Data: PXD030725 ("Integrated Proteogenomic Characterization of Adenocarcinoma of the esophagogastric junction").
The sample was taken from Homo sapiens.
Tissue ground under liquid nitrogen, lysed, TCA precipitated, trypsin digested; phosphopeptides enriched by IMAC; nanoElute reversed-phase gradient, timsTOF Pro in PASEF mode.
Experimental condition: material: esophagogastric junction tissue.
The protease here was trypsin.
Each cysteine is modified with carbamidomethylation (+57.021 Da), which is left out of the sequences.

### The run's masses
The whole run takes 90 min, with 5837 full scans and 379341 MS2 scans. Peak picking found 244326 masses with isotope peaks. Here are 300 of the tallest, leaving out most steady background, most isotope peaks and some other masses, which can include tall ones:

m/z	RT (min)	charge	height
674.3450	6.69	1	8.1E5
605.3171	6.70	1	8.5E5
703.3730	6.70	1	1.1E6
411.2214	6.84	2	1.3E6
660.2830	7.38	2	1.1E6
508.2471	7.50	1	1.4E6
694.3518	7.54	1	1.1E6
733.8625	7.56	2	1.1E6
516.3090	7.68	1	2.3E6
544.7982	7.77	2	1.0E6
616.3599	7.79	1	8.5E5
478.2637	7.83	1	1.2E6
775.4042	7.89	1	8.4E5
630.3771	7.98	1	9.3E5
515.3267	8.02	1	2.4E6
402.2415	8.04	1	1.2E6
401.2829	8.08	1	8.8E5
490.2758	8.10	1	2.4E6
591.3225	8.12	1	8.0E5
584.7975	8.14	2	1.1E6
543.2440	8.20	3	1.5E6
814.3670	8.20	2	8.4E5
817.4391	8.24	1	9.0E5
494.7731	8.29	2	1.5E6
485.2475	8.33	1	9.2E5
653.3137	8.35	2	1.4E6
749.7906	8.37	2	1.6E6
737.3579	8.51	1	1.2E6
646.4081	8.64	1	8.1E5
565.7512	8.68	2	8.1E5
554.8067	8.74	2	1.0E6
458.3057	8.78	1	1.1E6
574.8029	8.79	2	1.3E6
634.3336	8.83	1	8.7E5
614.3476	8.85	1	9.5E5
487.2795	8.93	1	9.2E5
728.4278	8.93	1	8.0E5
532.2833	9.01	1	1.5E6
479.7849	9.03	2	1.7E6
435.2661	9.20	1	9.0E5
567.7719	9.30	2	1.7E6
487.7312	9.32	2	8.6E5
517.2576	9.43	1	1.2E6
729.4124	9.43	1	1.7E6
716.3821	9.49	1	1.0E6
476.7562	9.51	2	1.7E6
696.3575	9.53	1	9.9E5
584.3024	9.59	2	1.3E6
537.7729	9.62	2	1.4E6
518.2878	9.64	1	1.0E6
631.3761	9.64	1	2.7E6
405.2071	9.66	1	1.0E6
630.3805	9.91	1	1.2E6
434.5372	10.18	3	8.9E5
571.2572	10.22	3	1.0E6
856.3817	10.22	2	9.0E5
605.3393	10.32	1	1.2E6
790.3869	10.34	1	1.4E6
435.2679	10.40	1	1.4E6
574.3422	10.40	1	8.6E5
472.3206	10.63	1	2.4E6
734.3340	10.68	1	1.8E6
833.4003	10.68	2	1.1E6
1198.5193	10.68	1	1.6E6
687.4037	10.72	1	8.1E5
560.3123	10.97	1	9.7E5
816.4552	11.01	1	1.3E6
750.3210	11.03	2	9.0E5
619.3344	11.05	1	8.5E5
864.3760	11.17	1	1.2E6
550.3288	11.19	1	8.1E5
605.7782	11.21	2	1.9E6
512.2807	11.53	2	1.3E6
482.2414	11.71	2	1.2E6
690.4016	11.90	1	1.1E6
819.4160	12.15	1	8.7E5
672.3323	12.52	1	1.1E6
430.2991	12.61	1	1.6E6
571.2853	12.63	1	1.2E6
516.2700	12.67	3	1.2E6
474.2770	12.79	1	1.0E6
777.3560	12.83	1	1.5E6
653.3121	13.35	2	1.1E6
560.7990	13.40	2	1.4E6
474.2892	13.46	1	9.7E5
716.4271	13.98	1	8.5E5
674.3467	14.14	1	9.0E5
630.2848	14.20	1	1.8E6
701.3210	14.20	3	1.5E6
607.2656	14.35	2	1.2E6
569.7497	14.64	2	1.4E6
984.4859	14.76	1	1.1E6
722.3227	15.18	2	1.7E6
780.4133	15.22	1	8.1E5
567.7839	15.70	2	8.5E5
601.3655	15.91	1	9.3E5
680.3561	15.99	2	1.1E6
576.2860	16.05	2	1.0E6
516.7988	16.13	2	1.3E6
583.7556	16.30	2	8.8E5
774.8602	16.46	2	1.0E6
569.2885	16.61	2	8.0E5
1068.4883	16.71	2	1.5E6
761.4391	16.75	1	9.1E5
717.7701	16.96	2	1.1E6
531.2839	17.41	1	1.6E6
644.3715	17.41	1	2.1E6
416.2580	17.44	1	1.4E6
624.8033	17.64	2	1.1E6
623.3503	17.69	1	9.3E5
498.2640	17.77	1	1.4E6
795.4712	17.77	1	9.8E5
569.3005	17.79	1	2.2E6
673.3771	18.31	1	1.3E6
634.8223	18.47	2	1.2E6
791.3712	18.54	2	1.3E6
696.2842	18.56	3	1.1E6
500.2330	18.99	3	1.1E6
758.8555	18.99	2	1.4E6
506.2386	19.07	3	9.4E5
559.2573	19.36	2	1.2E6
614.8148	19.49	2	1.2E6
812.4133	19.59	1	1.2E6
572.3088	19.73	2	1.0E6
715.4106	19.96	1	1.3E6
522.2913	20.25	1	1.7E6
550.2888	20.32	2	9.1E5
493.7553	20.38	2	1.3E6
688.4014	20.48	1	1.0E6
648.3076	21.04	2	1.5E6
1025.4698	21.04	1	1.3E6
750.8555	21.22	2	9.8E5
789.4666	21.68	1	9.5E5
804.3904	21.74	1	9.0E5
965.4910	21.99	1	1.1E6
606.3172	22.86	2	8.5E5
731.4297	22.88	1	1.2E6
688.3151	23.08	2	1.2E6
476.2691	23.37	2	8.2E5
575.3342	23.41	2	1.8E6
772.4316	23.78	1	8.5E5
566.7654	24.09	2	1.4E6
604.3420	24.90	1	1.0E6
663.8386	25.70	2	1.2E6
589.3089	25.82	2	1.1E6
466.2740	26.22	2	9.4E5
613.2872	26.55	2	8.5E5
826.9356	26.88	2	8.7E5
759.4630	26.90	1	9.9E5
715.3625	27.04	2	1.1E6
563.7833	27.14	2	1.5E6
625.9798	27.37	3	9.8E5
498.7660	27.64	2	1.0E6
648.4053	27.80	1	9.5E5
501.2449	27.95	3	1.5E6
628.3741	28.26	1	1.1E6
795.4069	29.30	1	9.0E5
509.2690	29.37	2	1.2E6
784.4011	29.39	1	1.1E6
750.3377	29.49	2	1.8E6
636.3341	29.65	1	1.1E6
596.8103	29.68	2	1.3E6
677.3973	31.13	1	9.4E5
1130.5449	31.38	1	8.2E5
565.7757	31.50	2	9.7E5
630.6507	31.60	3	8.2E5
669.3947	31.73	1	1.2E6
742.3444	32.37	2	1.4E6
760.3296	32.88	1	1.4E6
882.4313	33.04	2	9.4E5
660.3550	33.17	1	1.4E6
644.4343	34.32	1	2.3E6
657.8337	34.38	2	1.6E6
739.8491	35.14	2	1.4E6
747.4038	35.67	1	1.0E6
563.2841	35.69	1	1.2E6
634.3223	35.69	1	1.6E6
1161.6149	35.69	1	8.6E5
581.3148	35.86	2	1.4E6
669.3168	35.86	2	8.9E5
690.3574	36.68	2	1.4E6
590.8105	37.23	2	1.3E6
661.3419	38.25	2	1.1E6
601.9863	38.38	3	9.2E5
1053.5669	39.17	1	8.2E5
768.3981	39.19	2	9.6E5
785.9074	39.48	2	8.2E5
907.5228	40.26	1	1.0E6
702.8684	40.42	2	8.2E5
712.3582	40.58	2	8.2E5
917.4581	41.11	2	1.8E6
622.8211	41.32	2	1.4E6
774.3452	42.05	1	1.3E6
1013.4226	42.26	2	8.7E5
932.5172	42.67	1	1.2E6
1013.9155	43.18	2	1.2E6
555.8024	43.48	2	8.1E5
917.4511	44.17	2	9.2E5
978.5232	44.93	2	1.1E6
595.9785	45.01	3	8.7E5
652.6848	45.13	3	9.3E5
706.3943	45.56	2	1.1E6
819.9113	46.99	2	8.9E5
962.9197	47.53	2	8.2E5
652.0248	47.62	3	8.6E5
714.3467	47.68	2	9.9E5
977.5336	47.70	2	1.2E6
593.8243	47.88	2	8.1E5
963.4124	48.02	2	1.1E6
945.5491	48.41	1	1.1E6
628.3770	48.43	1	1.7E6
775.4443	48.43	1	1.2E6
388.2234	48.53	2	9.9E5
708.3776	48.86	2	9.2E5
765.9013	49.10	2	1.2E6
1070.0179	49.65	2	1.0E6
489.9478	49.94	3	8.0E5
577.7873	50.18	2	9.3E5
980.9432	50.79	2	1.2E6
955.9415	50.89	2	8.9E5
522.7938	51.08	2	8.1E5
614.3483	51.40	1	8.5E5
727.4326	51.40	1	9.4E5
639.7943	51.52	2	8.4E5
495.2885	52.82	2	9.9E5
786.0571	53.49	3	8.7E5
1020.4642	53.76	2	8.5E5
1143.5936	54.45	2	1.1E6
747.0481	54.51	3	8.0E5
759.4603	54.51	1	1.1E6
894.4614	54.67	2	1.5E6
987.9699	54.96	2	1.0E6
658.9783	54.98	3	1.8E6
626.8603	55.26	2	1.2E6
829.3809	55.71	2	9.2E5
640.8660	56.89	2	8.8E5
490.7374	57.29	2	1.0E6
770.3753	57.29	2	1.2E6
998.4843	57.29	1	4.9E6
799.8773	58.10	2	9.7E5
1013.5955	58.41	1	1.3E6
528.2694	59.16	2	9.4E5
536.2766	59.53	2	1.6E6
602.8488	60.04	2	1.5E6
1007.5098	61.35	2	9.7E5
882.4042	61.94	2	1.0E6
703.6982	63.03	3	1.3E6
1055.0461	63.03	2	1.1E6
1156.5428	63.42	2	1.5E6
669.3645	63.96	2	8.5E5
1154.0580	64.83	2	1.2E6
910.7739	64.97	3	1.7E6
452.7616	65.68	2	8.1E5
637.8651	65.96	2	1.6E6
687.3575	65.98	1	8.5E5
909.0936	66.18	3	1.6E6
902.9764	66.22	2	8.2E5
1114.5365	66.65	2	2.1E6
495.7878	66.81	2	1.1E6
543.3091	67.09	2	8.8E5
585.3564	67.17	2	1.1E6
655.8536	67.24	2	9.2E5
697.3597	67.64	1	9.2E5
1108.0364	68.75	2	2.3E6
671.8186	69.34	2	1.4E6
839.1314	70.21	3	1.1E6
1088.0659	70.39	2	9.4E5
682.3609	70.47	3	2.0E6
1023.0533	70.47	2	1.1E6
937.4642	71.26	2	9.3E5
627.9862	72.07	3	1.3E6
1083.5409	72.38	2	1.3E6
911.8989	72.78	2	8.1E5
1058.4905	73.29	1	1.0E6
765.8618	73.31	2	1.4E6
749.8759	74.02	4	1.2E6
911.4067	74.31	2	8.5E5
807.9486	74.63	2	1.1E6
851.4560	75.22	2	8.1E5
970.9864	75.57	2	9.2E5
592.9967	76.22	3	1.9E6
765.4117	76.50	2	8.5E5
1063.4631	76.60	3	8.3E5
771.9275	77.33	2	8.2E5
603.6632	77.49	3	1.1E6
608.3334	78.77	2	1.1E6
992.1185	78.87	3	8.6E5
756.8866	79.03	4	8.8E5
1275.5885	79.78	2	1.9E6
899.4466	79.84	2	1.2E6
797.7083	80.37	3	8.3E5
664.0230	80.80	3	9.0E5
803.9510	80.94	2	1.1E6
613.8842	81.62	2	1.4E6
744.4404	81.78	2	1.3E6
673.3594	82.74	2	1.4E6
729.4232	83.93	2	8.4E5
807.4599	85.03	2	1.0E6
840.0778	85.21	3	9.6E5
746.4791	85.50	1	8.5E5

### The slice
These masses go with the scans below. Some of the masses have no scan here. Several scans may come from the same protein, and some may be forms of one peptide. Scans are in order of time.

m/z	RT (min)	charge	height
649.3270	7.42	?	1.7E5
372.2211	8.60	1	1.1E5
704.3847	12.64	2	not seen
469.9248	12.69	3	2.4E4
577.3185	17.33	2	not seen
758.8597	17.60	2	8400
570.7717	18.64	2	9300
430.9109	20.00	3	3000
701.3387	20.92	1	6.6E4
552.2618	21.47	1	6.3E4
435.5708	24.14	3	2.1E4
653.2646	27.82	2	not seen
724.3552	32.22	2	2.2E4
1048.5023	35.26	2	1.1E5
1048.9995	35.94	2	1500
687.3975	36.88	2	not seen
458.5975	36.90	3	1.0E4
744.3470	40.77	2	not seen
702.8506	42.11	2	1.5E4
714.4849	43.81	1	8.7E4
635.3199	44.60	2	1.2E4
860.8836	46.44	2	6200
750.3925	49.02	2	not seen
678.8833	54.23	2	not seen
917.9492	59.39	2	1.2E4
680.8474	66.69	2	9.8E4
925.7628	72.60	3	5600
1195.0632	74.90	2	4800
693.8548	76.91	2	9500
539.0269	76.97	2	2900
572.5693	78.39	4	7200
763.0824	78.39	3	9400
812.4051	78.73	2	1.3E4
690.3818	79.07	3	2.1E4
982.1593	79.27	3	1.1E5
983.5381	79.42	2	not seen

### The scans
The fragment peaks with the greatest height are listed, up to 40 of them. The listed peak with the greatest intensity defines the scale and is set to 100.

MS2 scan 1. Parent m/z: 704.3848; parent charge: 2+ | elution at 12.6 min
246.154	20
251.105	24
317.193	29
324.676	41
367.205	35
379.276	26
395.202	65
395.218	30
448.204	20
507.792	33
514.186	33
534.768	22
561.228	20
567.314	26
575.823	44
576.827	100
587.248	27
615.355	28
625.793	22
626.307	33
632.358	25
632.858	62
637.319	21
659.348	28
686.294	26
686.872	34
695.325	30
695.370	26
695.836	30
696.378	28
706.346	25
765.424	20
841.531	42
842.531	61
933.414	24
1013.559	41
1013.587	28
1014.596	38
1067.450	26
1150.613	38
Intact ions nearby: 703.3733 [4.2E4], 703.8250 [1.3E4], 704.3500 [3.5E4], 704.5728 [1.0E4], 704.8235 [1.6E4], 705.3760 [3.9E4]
Explained peaks: b4 = 395.202, y10(2+) = 575.823, y7 = 841.531, y10 = 1150.613, y9 = 1013.587, parent-18(2+) = 695.370, y10-17(2+) = 567.314, y11(2+) = 632.358
Candidate sequences:
- GSLHGDKPLTINR (prob. 90%)

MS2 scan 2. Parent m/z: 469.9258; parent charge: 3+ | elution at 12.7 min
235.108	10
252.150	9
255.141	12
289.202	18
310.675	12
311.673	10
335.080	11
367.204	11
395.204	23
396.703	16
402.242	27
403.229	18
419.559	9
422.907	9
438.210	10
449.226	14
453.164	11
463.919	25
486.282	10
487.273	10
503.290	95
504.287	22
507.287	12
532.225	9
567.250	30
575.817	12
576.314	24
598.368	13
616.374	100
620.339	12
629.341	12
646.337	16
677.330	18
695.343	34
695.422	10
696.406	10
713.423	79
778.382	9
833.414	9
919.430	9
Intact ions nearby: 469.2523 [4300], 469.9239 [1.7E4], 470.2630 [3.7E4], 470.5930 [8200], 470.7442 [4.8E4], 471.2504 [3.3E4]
Explained peaks: y5 = 616.374, y4 = 503.290, y6 = 713.423, b7 = 695.343, b6 = 567.250, y3 = 402.242, parent-18(3+) = 463.919, b4 = 395.204, b7-18 = 677.330, b8(2+) = 396.703, y5-18 = 598.368, y10(2+) = 575.817, y9(2+) = 507.287, a4 = 367.204, int. HGDK = 438.210, y6-18 = 695.422, y6-17 = 696.406, y4(2+) = 252.150
Candidate sequences:
- GSLHGDKPLTINR (prob. 99%)

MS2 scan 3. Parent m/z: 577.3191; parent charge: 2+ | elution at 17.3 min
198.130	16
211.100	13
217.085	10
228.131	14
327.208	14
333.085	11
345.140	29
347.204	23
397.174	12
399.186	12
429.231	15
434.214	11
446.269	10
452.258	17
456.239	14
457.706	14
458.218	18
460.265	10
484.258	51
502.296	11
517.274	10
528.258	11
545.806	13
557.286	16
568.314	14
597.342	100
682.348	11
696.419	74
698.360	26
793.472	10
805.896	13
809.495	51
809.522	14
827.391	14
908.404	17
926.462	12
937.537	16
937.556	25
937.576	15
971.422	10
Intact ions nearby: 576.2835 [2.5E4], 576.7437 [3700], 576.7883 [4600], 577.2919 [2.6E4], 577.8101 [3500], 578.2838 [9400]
Explained peaks: y5 = 597.342, y6 = 696.419, y4 = 484.258, y7 = 809.495, b3 = 345.140, y8 = 937.556, y3 = 347.204, b4 = 458.218, b5 = 557.286, parent-18(2+) = 568.314, b2 = 217.085
Candidate sequences:
- SEQLVLHTAR (prob. 99%)

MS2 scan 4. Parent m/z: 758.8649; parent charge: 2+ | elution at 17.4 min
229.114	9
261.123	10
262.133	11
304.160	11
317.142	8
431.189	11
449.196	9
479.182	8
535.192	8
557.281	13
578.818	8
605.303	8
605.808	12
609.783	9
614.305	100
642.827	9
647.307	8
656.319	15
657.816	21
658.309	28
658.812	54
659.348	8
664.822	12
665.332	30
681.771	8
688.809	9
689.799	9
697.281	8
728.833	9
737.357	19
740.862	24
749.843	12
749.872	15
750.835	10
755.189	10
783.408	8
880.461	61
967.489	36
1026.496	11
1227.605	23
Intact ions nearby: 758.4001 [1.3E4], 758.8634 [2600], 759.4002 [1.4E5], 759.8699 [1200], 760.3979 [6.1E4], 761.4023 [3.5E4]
Explained peaks: y10(2+) = 614.305, y7 = 880.461, y8 = 967.489, y5-17 = 665.332, y10 = 1227.605, y11-17(2+) = 656.319, parent-18(2+) = 749.872, y11(2+) = 664.822, y10-18(2+) 13C = 605.808, y2 = 304.160, int. PY = 261.123, y10-18(2+) = 605.303, y6 = 783.408
Candidate sequences:
- TSTPYSPTQHLER (prob. 99%)

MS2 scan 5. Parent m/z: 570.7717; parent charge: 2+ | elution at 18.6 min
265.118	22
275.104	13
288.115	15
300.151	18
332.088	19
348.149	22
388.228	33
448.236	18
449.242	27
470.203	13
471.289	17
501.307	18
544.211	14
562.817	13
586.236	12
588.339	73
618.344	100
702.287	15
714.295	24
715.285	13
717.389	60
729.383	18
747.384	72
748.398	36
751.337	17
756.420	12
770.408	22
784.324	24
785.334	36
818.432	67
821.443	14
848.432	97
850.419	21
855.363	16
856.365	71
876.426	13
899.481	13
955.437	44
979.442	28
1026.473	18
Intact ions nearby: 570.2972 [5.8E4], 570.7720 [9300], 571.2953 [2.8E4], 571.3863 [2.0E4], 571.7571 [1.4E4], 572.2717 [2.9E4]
Explained peaks: y6 = 618.344, y8 = 848.432, y7 = 747.384, a2 = 265.118, y4 = 448.236, y7-18 = 729.383, b2-18 = 275.104
Candidate sequences:
- EYTEGLTEAK (prob. 90%)

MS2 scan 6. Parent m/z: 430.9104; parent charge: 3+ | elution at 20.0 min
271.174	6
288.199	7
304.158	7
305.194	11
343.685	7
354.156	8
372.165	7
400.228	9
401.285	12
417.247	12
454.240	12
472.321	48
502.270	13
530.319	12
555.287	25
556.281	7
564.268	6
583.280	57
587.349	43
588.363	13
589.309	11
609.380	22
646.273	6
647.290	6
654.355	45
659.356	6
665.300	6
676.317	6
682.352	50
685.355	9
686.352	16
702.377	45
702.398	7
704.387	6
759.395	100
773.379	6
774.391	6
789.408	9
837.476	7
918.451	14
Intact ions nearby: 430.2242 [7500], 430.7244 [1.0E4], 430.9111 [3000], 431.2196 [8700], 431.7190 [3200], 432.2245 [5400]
Explained peaks: b5 = 583.280, b6 = 682.352, y4 = 472.321, a6 = 654.355, a5 = 555.287, y5 = 609.380, b9(2+) = 502.270, b4 = 454.240, y3 = 401.285, y5(2+) = 305.194, y7 = 837.476, y2 = 288.199, y2-17 = 271.174
Candidate sequences:
- RAPEEVHALLR (prob. 99%)

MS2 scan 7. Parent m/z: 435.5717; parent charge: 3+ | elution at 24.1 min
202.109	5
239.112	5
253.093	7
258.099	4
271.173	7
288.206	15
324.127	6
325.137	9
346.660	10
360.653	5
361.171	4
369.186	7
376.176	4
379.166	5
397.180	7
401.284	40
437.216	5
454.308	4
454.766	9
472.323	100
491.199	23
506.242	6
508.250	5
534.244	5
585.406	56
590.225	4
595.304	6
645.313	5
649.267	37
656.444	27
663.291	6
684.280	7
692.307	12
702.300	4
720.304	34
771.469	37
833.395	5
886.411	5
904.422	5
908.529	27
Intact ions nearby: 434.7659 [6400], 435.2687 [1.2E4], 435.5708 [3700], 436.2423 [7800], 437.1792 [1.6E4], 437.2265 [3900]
Explained peaks: y4 = 472.323, y5 = 585.406, y3 = 401.284, y7 = 771.469, b6 = 649.267, b7 = 720.304, y6 = 656.444, y8 = 908.529, int. THHD = 491.199, y2 = 288.206, a7 = 692.307, y8(2+) = 454.766, b6(2+) = 325.137, a4 = 369.186, y2-17 = 271.173, int. HD = 253.093, b4 = 397.180, a5 = 506.242, int. HDA = 324.127, b4-18 = 379.166, b5 = 534.244, b7(2+) = 360.653, int. HDAL = 437.216, int. TH = 239.112, b9-18 = 886.411, b8 = 833.395, b9 = 904.422, b7-18 = 702.300
Candidate sequences:
- GTTHHDALAILR (prob. 99%)

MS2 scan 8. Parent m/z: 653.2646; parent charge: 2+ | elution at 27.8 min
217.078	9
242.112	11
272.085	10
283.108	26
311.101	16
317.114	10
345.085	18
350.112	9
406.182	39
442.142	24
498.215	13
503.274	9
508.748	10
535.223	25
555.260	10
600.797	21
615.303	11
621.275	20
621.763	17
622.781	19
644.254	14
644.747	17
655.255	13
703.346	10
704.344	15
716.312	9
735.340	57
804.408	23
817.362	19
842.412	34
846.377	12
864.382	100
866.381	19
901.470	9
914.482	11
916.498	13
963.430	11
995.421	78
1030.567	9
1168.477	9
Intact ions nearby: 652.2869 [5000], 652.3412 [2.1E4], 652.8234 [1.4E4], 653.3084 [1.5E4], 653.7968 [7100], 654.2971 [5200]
Explained peaks: y7 = 864.382, y8 = 995.421, y6 = 735.340, y3 = 406.182, a2 = 283.108, y4 = 535.223, b3 = 442.142, parent-17(2+) = 644.747, b2 = 311.101, parent-18(2+) = 644.254, y8(2+) = 498.215, y7-18 = 846.377, int. ES = 217.078
Candidate sequences:
- M[+15.9949]YMESLEACR (prob. 99%)

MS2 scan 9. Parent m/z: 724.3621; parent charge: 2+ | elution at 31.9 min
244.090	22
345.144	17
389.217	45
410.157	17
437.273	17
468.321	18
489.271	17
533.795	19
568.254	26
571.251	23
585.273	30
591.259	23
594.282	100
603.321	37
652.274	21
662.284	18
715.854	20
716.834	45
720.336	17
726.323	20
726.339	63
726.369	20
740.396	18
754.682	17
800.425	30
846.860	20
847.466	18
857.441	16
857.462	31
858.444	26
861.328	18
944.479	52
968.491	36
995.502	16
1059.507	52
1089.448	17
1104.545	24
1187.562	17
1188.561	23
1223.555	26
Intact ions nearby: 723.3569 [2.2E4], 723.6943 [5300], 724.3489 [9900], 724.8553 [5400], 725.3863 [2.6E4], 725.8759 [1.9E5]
Explained peaks: y11(2+) = 594.282, y9 = 944.479, y10 = 1059.507, b3 = 389.217, y11-18(2+) = 585.273, y7 = 800.425, y11 13C = 1188.561, parent-17(2+) = 715.854, y11 = 1187.562, y8 = 857.441
Candidate sequences:
- FLQDSGPSQELAR (prob. 90%)

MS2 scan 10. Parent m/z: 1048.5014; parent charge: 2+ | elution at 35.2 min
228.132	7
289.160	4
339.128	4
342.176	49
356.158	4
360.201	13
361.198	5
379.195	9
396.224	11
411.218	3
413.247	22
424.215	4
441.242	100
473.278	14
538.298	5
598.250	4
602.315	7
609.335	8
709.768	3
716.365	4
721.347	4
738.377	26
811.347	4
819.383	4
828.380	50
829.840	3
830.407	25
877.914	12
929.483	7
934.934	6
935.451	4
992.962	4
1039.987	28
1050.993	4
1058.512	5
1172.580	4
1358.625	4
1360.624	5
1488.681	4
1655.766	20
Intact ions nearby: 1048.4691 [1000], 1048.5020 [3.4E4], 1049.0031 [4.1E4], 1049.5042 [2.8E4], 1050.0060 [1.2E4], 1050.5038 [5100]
Explained peaks: b4 = 441.242, y15(2+) = 828.380, b3 = 342.176, parent-17(2+) = 1039.987, b7 = 738.377, y7 = 830.407, a4 = 413.247, y15 = 1655.766, y4 = 473.278, y3 = 360.201, y16(2+) = 877.914, b6 = 609.335, b2 = 228.132, y5 = 602.315, y8 = 929.483, y17(2+) = 934.934, y9 = 1058.512, b5 = 538.298, y10 = 1172.580, b7-17 = 721.347, y6 = 716.365, y15-18(2+) = 819.383, y12 = 1358.625, y2 = 289.160, b4-17 = 424.215
Candidate sequences:
- INNVPAEGENEVNNELANR (prob. 99%)

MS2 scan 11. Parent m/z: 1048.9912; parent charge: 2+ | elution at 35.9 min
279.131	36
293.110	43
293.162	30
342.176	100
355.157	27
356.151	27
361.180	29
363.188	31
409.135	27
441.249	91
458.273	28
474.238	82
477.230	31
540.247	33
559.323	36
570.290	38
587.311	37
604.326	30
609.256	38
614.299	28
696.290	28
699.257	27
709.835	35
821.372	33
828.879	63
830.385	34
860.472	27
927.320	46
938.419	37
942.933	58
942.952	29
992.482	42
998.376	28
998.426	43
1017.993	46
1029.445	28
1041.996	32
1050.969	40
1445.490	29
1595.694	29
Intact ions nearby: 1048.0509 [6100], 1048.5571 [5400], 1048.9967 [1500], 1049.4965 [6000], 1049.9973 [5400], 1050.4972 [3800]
Explained peaks: no ion series assigned
Candidate sequences: unidentified

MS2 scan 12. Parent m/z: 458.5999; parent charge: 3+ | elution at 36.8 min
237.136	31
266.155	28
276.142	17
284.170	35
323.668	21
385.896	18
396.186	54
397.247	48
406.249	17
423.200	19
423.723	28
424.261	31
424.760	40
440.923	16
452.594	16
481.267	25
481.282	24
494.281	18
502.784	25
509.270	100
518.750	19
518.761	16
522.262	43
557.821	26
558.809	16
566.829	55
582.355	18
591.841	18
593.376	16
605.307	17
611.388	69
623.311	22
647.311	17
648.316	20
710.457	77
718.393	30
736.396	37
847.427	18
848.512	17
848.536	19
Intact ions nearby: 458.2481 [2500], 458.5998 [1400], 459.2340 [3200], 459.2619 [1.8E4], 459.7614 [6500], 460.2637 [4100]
Explained peaks: b5-18 = 509.270, y6 = 710.457, y5 = 611.388, y10(2+) = 566.829, b4-18 = 396.186, y2 = 284.170, y7(2+) = 424.261, int. HV = 237.136, b8-18(2+) = 423.723, y10-18(2+) = 557.821, b6-18(2+) = 323.668, int. DGIH = 423.200, b8-17 = 847.427, b6-17 = 647.311, parent-18(3+) = 452.594, y5-18 = 593.376
Candidate sequences:
- QLDGIHVTILHK (prob. 90%)

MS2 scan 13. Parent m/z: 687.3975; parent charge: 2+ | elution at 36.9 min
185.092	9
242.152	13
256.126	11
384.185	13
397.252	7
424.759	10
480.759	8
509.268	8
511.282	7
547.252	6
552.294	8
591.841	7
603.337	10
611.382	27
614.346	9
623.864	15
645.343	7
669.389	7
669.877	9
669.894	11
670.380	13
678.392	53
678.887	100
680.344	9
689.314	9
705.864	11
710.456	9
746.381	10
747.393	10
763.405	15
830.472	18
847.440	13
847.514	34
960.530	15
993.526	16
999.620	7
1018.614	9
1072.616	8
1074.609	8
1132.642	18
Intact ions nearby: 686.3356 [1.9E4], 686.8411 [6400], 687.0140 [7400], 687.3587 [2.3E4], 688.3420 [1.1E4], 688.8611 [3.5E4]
Explained peaks: parent-17(2+) = 678.887, parent-18(2+) = 678.392, y7 = 847.514, y5 = 611.382, y10 = 1132.642, b7 = 763.405, b9-17 = 960.530, b8-17 = 847.440, b2 = 242.152, b7-17 = 746.381, b11(2+) = 614.346, y6 = 710.456, b10-18 = 1072.616, b9-17(2+) = 480.759, b5-18 = 509.268, y3 = 397.252, y9-18 = 999.620
Candidate sequences:
- QLDGIHVTILHK (prob. 99%)

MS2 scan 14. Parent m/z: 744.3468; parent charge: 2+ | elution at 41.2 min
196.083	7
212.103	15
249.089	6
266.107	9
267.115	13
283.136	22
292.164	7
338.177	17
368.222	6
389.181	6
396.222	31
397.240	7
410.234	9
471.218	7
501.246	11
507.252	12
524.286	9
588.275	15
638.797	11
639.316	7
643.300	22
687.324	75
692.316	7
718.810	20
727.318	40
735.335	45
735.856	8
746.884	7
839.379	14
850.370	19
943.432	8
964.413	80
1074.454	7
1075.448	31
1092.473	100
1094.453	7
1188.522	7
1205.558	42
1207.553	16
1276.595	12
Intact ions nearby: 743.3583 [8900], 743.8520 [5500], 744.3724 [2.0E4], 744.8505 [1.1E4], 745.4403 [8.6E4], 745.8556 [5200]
Explained peaks: y8 = 1092.473, y7 = 964.413, y11(2+) = 687.324, y5 = 735.335, y9 = 1205.558, y8-17 = 1075.448, b4 = 396.222, b3 = 283.136, y6 = 850.370, y2 = 338.177, y4 = 588.275, b2 = 212.103, b5-17 = 507.252, y10 = 1276.595, y10(2+) = 638.797, y3 = 501.246, b5 = 524.286, y9-17 = 1188.522, int. IQND = 471.218, y8-18 = 1074.454
Candidate sequences:
- NPAIQNDFSYYR (prob. 99%)

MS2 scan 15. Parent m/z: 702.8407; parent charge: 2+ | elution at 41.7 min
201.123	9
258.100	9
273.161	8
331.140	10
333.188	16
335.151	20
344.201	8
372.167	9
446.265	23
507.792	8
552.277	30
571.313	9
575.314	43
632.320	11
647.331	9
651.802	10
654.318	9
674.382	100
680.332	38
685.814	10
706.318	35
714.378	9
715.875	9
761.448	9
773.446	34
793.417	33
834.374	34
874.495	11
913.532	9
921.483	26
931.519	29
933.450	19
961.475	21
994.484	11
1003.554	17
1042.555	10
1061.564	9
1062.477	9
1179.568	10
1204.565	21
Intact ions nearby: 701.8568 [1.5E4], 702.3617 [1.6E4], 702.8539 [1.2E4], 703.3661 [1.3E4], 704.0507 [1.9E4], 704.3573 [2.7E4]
Explained peaks: y5 = 706.318, y6 = 834.374, y10 = 1204.565, y2 = 335.151, y7 = 933.450, y8 = 1062.477, b2 = 201.123, b6 = 571.313
Candidate sequences:
- TVAAEVQEELCR (prob. 99%)

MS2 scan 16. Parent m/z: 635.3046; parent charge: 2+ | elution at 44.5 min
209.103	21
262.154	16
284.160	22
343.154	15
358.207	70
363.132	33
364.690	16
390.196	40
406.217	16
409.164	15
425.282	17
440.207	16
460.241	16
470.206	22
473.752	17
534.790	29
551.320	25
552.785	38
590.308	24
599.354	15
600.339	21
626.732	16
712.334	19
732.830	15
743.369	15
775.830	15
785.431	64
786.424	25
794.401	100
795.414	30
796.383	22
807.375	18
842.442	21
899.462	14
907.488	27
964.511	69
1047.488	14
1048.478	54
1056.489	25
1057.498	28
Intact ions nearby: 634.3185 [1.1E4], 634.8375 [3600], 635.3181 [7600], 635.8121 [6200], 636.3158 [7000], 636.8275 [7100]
Explained peaks: y8 = 794.401, y10 = 964.511, b11-18 = 1048.478, y4 = 390.196, y12-18(2+) = 552.785, b4 = 363.132, y9 = 907.488, y6 = 590.308, y10-18(2+) = 473.752
Candidate sequences:
- M[+15.9949]SAGLGFSLEGGK (prob. 90%)

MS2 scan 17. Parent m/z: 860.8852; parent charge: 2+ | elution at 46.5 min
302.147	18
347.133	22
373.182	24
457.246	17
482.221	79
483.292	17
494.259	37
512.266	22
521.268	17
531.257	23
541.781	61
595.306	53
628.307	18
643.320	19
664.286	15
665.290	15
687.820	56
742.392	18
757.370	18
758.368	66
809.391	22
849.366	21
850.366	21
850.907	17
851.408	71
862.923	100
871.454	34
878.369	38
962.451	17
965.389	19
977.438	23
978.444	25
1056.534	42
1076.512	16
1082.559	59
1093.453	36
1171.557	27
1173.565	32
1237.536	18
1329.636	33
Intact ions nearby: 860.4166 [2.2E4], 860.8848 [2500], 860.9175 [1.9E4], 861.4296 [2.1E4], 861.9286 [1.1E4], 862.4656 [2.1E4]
Explained peaks: y11(2+) = 687.820, y8 = 1093.453, b3 = 347.133, y6 = 850.366, y7 = 965.389, b6 = 628.307
Candidate sequences:
- MTNPAIQN[+0.9840]DFSYYR (prob. 45%)

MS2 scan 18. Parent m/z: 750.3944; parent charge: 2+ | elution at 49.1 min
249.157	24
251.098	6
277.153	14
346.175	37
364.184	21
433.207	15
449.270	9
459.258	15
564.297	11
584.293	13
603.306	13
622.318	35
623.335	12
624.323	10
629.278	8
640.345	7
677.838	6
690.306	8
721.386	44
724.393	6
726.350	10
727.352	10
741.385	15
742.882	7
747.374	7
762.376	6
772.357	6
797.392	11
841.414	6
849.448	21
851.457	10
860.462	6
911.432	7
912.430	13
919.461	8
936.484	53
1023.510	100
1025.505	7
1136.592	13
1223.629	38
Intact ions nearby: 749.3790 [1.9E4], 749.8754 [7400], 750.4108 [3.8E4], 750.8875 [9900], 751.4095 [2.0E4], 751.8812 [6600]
Explained peaks: y10 = 1023.510, y9 = 936.484, y7 = 721.386, y12 = 1223.629, b3-18 = 346.175, y6 = 622.318, a2 = 249.157, y8 = 849.448, b3 = 364.184, parent-18(2+) = 741.385, b4-18 = 459.258, b2 = 277.153, y12-18(2+) = 603.306, y11 = 1136.592, b5 = 564.297, y9-17 = 919.461
Candidate sequences:
- LYSISSQVSSAVMK (prob. 99%)

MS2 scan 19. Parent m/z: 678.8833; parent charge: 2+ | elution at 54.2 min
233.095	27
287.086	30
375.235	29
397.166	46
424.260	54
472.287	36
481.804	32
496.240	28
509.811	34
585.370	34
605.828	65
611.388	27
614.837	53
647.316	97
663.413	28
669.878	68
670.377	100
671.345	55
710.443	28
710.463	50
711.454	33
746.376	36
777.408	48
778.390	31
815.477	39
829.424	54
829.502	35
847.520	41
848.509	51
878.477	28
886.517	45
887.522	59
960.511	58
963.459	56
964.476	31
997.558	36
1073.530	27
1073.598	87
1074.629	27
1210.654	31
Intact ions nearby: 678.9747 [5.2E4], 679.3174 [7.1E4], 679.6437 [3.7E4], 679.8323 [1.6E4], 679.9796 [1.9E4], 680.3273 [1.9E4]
Against scan 12, the neutral mass is about 17.03 Da lighter. Shared peaks include that scan's y5, y6 and y7(2+).
Explained peaks: parent-17(2+) = 670.377, b6 = 647.316, b10 = 1073.598, parent-18(2+) = 669.878, b11(2+) = 605.828, b9 = 960.511, b8-18 = 829.424, y7(2+) = 424.260, y6 = 710.463, b4 = 397.166, y7 = 847.520, b7 = 746.376, y8-17(2+) = 472.287, y7-18 = 829.502, b11 = 1210.654, y5 = 611.388
Candidate sequences:
- [-17.0265]-QLDGIHVTILHK (prob. 99%)

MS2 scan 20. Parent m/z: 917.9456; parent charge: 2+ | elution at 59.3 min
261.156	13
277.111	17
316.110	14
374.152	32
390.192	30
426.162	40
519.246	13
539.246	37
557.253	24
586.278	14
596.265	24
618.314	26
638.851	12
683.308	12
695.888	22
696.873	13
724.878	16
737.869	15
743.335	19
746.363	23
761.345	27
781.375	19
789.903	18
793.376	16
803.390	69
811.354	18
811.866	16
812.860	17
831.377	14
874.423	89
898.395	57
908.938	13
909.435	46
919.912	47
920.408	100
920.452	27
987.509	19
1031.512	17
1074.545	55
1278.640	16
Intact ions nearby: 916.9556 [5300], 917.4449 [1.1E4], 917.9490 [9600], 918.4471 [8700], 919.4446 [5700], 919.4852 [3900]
Explained peaks: y9 = 874.423, y8 = 803.390, y11 = 1074.545, parent-17(2+) = 909.435, b5-18 = 426.162, b6-18 = 539.246, y3 = 390.192, b8 = 761.345, y5 = 618.314, b6 = 557.253, b7-18 = 596.265, y7 = 746.363, y10 = 987.509, b8-18 = 743.335, y13 = 1278.640, y15(2+) = 724.878, b3 = 316.110, y2 = 261.156, parent-18(2+) = 908.938
Candidate sequences:
- EEGAGLGFSLAGGADLENK (prob. 99%)

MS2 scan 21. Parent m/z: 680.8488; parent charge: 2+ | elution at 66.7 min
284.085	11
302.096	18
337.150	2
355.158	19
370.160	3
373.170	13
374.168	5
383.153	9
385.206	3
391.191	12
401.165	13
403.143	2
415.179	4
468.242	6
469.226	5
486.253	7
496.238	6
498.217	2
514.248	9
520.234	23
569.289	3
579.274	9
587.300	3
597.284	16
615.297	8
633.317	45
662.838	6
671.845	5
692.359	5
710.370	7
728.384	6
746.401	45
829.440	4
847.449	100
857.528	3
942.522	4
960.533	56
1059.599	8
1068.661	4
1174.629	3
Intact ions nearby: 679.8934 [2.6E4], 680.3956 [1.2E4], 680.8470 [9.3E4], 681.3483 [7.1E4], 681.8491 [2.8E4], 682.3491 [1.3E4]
Explained peaks: y7 = 847.449, y8 = 960.533, y5 = 633.317, y6 = 746.401, y4 = 520.234, b3 = 302.096, b6-18 = 597.284, b4 = 401.165, a4 = 373.170, y3 = 391.191, b3-18 = 284.085, b4-18 = 383.153, b5 = 514.248, y9 = 1059.599, b6 = 615.297, b7-18 = 710.370, a5 = 486.253, b5-18 = 496.238, b7 = 728.384, y3-17 = 374.168, parent-18(2+) = 671.845, y8-18 = 942.522, y7-18 = 829.440, y10 = 1174.629, int. GDVL = 385.206, a6 = 587.300
Candidate sequences:
- EGDVLTLLESER (prob. 99%)

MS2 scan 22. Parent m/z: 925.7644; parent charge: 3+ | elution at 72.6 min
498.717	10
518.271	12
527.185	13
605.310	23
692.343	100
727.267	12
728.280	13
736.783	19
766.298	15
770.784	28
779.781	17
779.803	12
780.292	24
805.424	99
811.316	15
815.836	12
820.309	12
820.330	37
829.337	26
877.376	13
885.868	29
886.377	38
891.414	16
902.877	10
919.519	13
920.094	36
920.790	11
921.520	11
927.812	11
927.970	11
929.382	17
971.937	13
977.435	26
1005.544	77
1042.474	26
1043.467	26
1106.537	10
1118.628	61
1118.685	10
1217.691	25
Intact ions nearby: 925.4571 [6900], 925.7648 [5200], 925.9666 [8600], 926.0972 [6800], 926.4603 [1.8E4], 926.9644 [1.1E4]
Explained peaks: y6 = 692.343, y7 = 805.424, y9 = 1005.544, y10 = 1118.628, b17(2+) 13C = 886.377, b16-18(2+) = 820.330, parent-17(3+) = 920.094, b17(2+) = 885.868, b15-18(2+) = 770.784, b16(2+) = 829.337, b19-17(2+) = 977.435, b20(2+) = 1042.474, y11 = 1217.691, y5 = 605.310, b18(2+) = 929.382, b10-18(2+) = 527.185, b17-17(2+) = 877.376, b15(2+) = 779.803, b14-18(2+) = 727.267
Candidate sequences:
- EDDDGDHSSLQSGQSVISLLSSEELK (prob. 90%)

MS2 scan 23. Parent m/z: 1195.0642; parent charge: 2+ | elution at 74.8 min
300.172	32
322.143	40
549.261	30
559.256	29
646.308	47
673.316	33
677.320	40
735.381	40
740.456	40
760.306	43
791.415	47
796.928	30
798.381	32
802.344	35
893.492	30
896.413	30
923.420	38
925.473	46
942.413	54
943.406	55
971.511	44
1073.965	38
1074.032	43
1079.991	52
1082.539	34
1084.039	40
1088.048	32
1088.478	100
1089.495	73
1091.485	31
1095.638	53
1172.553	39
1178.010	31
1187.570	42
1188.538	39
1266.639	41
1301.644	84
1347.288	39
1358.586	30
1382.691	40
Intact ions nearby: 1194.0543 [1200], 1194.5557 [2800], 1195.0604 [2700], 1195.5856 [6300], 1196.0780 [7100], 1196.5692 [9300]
Explained peaks: b11 = 1088.478, y13 = 1301.644, b10-17 = 943.406, b10-18 = 942.413, b8 = 760.306, y12-17 = 1187.570, y3 = 322.143, y7 = 677.320, y6 = 549.261
Candidate sequences:
- GAASEQSETVQPGDEILQLGGTAM (prob. 60%)

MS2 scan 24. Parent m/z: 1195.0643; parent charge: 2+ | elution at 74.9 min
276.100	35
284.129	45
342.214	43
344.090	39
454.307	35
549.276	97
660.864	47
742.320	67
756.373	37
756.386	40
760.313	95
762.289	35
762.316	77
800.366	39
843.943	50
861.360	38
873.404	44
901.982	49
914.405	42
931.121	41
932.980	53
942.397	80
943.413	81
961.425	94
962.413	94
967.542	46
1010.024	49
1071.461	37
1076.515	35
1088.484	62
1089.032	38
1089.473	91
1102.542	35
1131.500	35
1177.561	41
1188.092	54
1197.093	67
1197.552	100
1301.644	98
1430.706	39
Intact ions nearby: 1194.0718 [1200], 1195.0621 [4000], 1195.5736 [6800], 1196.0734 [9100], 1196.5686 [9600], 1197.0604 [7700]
Explained peaks: y13 = 1301.644, y6 = 549.276, b8 = 760.313, b11 = 1088.484, b9 = 861.360, b11-17 = 1071.461
Candidate sequences:
- GAASEQSETVQPGDEILQLGGTAM (prob. 55%)

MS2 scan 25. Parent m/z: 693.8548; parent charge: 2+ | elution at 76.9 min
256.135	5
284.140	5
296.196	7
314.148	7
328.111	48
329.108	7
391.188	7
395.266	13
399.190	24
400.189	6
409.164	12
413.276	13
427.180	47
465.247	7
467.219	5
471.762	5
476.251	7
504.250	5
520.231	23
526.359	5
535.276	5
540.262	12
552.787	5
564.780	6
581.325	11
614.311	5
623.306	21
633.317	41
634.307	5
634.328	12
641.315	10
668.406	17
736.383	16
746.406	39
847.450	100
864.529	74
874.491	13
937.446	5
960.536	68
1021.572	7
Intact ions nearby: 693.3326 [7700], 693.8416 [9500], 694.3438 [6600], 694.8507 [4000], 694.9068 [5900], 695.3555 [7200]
Against scan 21, the neutral mass is about 26.01 Da heavier. Shared peaks include that scan's y3, y4, y5, y6, y7 and y8. Moved by the same mass: scan 21's b3 to 328.111, b4 to 427.180, b5 to 540.262, b6 to 641.315.
Explained peaks: y7 = 847.450, y8 = 960.536, b3 = 328.111, b4 = 427.180, y5 = 633.317, y6 = 746.406, y4 = 520.231, b6-18 = 623.306, b7-18 = 736.383, b5 = 540.262, b4-18 = 409.164, b6 = 641.315, y3 = 391.188, y8-18(2+) = 471.762
Candidate sequences:
- [+26.0157]-EGDVLTLLESER (prob. 85%)

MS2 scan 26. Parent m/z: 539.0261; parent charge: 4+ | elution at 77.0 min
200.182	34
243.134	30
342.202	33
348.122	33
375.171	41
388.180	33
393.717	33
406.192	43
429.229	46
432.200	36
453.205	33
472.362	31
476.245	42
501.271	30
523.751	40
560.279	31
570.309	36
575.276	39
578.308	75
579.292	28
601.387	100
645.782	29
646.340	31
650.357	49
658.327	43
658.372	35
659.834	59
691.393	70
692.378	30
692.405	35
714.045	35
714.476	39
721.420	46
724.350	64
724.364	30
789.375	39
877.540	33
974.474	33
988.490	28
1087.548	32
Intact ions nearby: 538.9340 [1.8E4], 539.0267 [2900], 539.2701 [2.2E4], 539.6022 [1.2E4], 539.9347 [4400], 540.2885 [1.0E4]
Explained peaks: no ion series assigned
Candidate sequences: no peptide assigned

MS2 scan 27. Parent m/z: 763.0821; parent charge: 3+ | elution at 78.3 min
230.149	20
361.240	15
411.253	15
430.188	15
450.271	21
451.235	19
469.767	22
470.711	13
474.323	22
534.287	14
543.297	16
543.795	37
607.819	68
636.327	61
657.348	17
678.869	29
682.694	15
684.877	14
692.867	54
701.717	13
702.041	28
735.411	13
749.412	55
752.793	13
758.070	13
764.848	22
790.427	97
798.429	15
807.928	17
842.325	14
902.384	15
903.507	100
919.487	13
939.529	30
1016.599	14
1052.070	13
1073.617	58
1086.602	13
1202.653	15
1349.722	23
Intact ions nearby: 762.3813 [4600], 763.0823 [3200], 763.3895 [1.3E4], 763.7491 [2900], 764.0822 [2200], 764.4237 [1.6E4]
Explained peaks: y8 = 903.507, y7 = 790.427, b10(2+) = 607.819, b11(2+) = 636.327, y10 = 1073.617, b13(2+) = 749.412, b12(2+) = 692.867, y12 = 1349.722, y4 = 474.323, b8(2+) = 469.767, y2-18 = 230.149, b9(2+) = 543.297, y11 = 1202.653, int. LDNS = 430.188, y3 = 361.240, y9 = 1016.599, b9-18(2+) = 534.287, y18(2+) = 1052.070, y16(2+) = 919.487
Candidate sequences:
- AIHKPFPFFEGLLDNSIITK (prob. 99%)

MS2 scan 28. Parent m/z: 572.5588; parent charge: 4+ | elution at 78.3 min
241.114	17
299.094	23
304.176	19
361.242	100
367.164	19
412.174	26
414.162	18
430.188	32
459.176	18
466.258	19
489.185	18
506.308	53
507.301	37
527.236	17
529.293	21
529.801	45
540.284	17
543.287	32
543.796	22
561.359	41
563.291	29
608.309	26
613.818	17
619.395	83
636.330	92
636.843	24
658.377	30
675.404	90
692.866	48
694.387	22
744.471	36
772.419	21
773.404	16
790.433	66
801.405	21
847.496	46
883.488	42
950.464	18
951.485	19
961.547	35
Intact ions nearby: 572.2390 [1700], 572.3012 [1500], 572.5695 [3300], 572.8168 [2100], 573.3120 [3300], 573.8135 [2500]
The same neutral mass as scan 27, at another charge and at about the same time. Shared peaks include scan 27's b11(2+), b12(2+), y3 and y7.
Explained peaks: y3 = 361.242, b11(2+) = 636.330, y6 = 675.404, y7 = 790.433, b12(2+) = 692.866, y5 = 561.359, y6-17 = 658.377, y7-18 = 772.419, b3-18 = 304.176, y7-17 = 773.404
Candidate sequences:
- AIHKPFPFFEGLLDNSIITK (prob. 90%)

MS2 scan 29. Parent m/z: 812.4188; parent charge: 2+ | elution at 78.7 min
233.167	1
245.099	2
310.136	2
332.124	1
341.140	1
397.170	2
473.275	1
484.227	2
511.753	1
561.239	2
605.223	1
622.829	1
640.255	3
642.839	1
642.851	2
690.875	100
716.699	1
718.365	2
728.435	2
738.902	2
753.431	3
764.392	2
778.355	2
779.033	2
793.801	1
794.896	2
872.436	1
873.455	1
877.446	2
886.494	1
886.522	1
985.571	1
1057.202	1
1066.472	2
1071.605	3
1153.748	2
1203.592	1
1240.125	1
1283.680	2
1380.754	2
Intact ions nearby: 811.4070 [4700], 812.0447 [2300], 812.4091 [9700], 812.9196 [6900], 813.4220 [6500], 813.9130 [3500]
Explained peaks: no ion series assigned
Candidate sequences: no reliable match

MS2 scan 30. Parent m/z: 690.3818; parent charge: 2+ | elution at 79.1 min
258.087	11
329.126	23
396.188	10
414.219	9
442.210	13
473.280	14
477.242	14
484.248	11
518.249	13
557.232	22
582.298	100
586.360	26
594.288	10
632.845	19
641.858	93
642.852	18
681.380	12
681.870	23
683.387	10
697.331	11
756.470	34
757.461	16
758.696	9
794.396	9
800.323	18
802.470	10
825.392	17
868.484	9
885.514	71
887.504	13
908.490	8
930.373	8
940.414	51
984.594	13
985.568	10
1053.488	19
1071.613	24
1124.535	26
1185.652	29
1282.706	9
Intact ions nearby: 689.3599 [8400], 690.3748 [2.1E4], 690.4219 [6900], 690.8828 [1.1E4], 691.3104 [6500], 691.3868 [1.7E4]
Explained peaks: y12(2+) = 641.858, y8 = 885.514, y7 = 756.470, y11 = 1185.652, y5 = 586.360, y10 = 1071.613, parent-17(2+) = 681.870, y12-18(2+) = 632.845, y4 = 473.280, b5-18 = 477.242, y9 = 984.594, parent-18(2+) = 681.380, b4 = 396.188, y12 = 1282.706, y8-17 = 868.484, b8 = 794.396
Candidate sequences:
- PPNSVEGLLNALR (prob. 99%)

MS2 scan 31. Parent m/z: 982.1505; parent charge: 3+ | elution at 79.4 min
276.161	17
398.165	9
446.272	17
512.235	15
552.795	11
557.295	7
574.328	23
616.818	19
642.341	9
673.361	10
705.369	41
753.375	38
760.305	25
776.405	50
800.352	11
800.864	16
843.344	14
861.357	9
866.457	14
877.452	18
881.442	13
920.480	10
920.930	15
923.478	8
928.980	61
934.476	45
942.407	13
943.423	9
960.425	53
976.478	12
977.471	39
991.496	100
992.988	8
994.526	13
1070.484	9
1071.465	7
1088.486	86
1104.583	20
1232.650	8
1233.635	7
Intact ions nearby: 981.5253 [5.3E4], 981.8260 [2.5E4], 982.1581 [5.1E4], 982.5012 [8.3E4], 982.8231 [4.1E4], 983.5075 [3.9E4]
Explained peaks: y10 = 991.496, b11 = 1088.486, y18(2+) = 928.980, b10 = 960.425, y7 = 776.405, y9 = 934.476, y6 = 705.369, b8 = 760.305, y5 = 574.328, y11 = 1104.583, y12(2+) = 616.818, y8 = 877.452, y2 = 276.161, y4 = 446.272, int. PGDEI = 512.235, b9-18 = 843.344, b10-18 = 942.407, parent-17(3+) = 976.478, y11(2+) = 552.795, y13(2+) = 673.361, b5-18 = 398.165, b9 = 861.357, b11-18 = 1070.484, y12 = 1232.650, b11-17 = 1071.465, y5-17 = 557.295
Candidate sequences:
- GAASEQSETVQPGDEILQLGGTAMQGLTR (prob. 99%)

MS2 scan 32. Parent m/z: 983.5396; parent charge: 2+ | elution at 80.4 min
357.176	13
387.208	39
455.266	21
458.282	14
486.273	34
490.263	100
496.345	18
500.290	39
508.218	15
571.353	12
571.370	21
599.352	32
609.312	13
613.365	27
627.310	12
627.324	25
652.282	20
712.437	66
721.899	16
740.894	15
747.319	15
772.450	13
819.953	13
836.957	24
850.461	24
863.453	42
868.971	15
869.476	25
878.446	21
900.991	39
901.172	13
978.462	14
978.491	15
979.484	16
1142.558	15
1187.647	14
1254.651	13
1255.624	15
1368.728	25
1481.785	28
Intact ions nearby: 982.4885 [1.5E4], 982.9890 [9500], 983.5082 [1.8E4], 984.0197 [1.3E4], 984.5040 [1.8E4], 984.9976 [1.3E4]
Explained peaks: y5 = 490.263, b7 = 712.437, y8 = 863.453, b17(2+) = 900.991, b4 = 387.208, b5 = 486.273, b6 = 599.352, y6 = 627.324, b15(2+) = 836.957, y13(2+) = 740.894, y9 = 978.491, y11 = 1254.651
Candidate sequences:
- VMVGVIILYDHVHPVGAF (prob. 99%)

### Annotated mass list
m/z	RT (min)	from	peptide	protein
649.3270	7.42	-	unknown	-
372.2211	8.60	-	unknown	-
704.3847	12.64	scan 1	GSLHGDKPLTINR	IL16
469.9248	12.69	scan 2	GSLHGDKPLTINR	IL16
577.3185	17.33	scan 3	SEQLVLHTAR	MYO15B
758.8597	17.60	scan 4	TSTPYSPTQHLER	CYRIB
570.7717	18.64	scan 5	EYTEGLTEAK	IL16
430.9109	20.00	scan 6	RAPEEVHALLR	DPY19L3
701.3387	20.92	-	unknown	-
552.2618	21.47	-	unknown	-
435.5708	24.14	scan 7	GTTHHDALAILR	IL16
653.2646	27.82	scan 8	M[+15.9949]YMESLEACR	SP110
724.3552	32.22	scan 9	FLQDSGPSQELAR	MYO15B
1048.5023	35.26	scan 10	INNVPAEGENEVNNELANR	CYRIB
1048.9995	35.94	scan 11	unknown	-
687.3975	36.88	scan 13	QLDGIHVTILHK	IL16
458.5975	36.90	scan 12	QLDGIHVTILHK	IL16
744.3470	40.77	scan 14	NPAIQNDFSYYR	CYRIB (or a close relative)
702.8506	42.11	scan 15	TVAAEVQEELCR	MYO15B
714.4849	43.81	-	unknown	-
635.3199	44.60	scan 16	M[+15.9949]SAGLGFSLEGGK	IL16
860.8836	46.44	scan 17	MTNPAIQN[+0.9840]DFSYYR (only a guess)	CYRIB, if the peptide is right
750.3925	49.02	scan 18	LYSISSQVSSAVMK	IL16
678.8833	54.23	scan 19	[-17.0265]-QLDGIHVTILHK	IL16
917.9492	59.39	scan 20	EEGAGLGFSLAGGADLENK	IL16
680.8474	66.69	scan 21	EGDVLTLLESER	RPS28
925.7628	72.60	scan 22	EDDDGDHSSLQSGQSVISLLSSEELK	IL16
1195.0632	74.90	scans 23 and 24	GAASEQSETVQPGDEILQLGGTAM (uncertain)	IL16, if the peptide is right
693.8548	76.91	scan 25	[+26.0157]-EGDVLTLLESER	RPS28
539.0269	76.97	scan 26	unknown	-
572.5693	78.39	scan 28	AIHKPFPFFEGLLDNSIITK	SP110
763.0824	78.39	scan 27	AIHKPFPFFEGLLDNSIITK	SP110
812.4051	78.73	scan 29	unknown	-
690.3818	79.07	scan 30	PPNSVEGLLNALR	CYRIB
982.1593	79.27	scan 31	GAASEQSETVQPGDEILQLGGTAMQGLTR	IL16
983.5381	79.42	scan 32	VMVGVIILYDHVHPVGAF	CYRIB (or a close relative)

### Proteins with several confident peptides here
- Scans 1, 2, 5, 7, 12, 13, 16, 18, 19, 20, 22 and 31: 9 peptides of Pro-interleukin-16 (IL16, Q14005). These scans cover residues 987-1000, 1056-1091, 1107-1137, 1172-1183, 1240-1265 and 1269-1297 of its 1332 residues. Scans 23 and 24 may belong here too.
- Scans 3, 9 and 15: 3 peptides of Unconventional myosin-XVB (MYO15B, Q96JP2). These scans cover residues 2455-2464, 2749-2761 and 2815-2826 of its 3096 residues.
- Scans 4, 10, 14, 30 and 32: 5 peptides of CYFIP-related Rac1 interactor B (CYRIB, Q9NUQ9). These scans cover residues 112-124, 149-160, 168-186, 256-273 and 292-304 of its 324 residues. 2 of the peptides could also come from a close relative. Scan 17 may belong here too.
- Scans 8, 27 and 28: 2 peptides of Sp110 nuclear body protein (SP110, Q9HB58). These scans cover residues 26-45 and 47-56 of its 689 residues.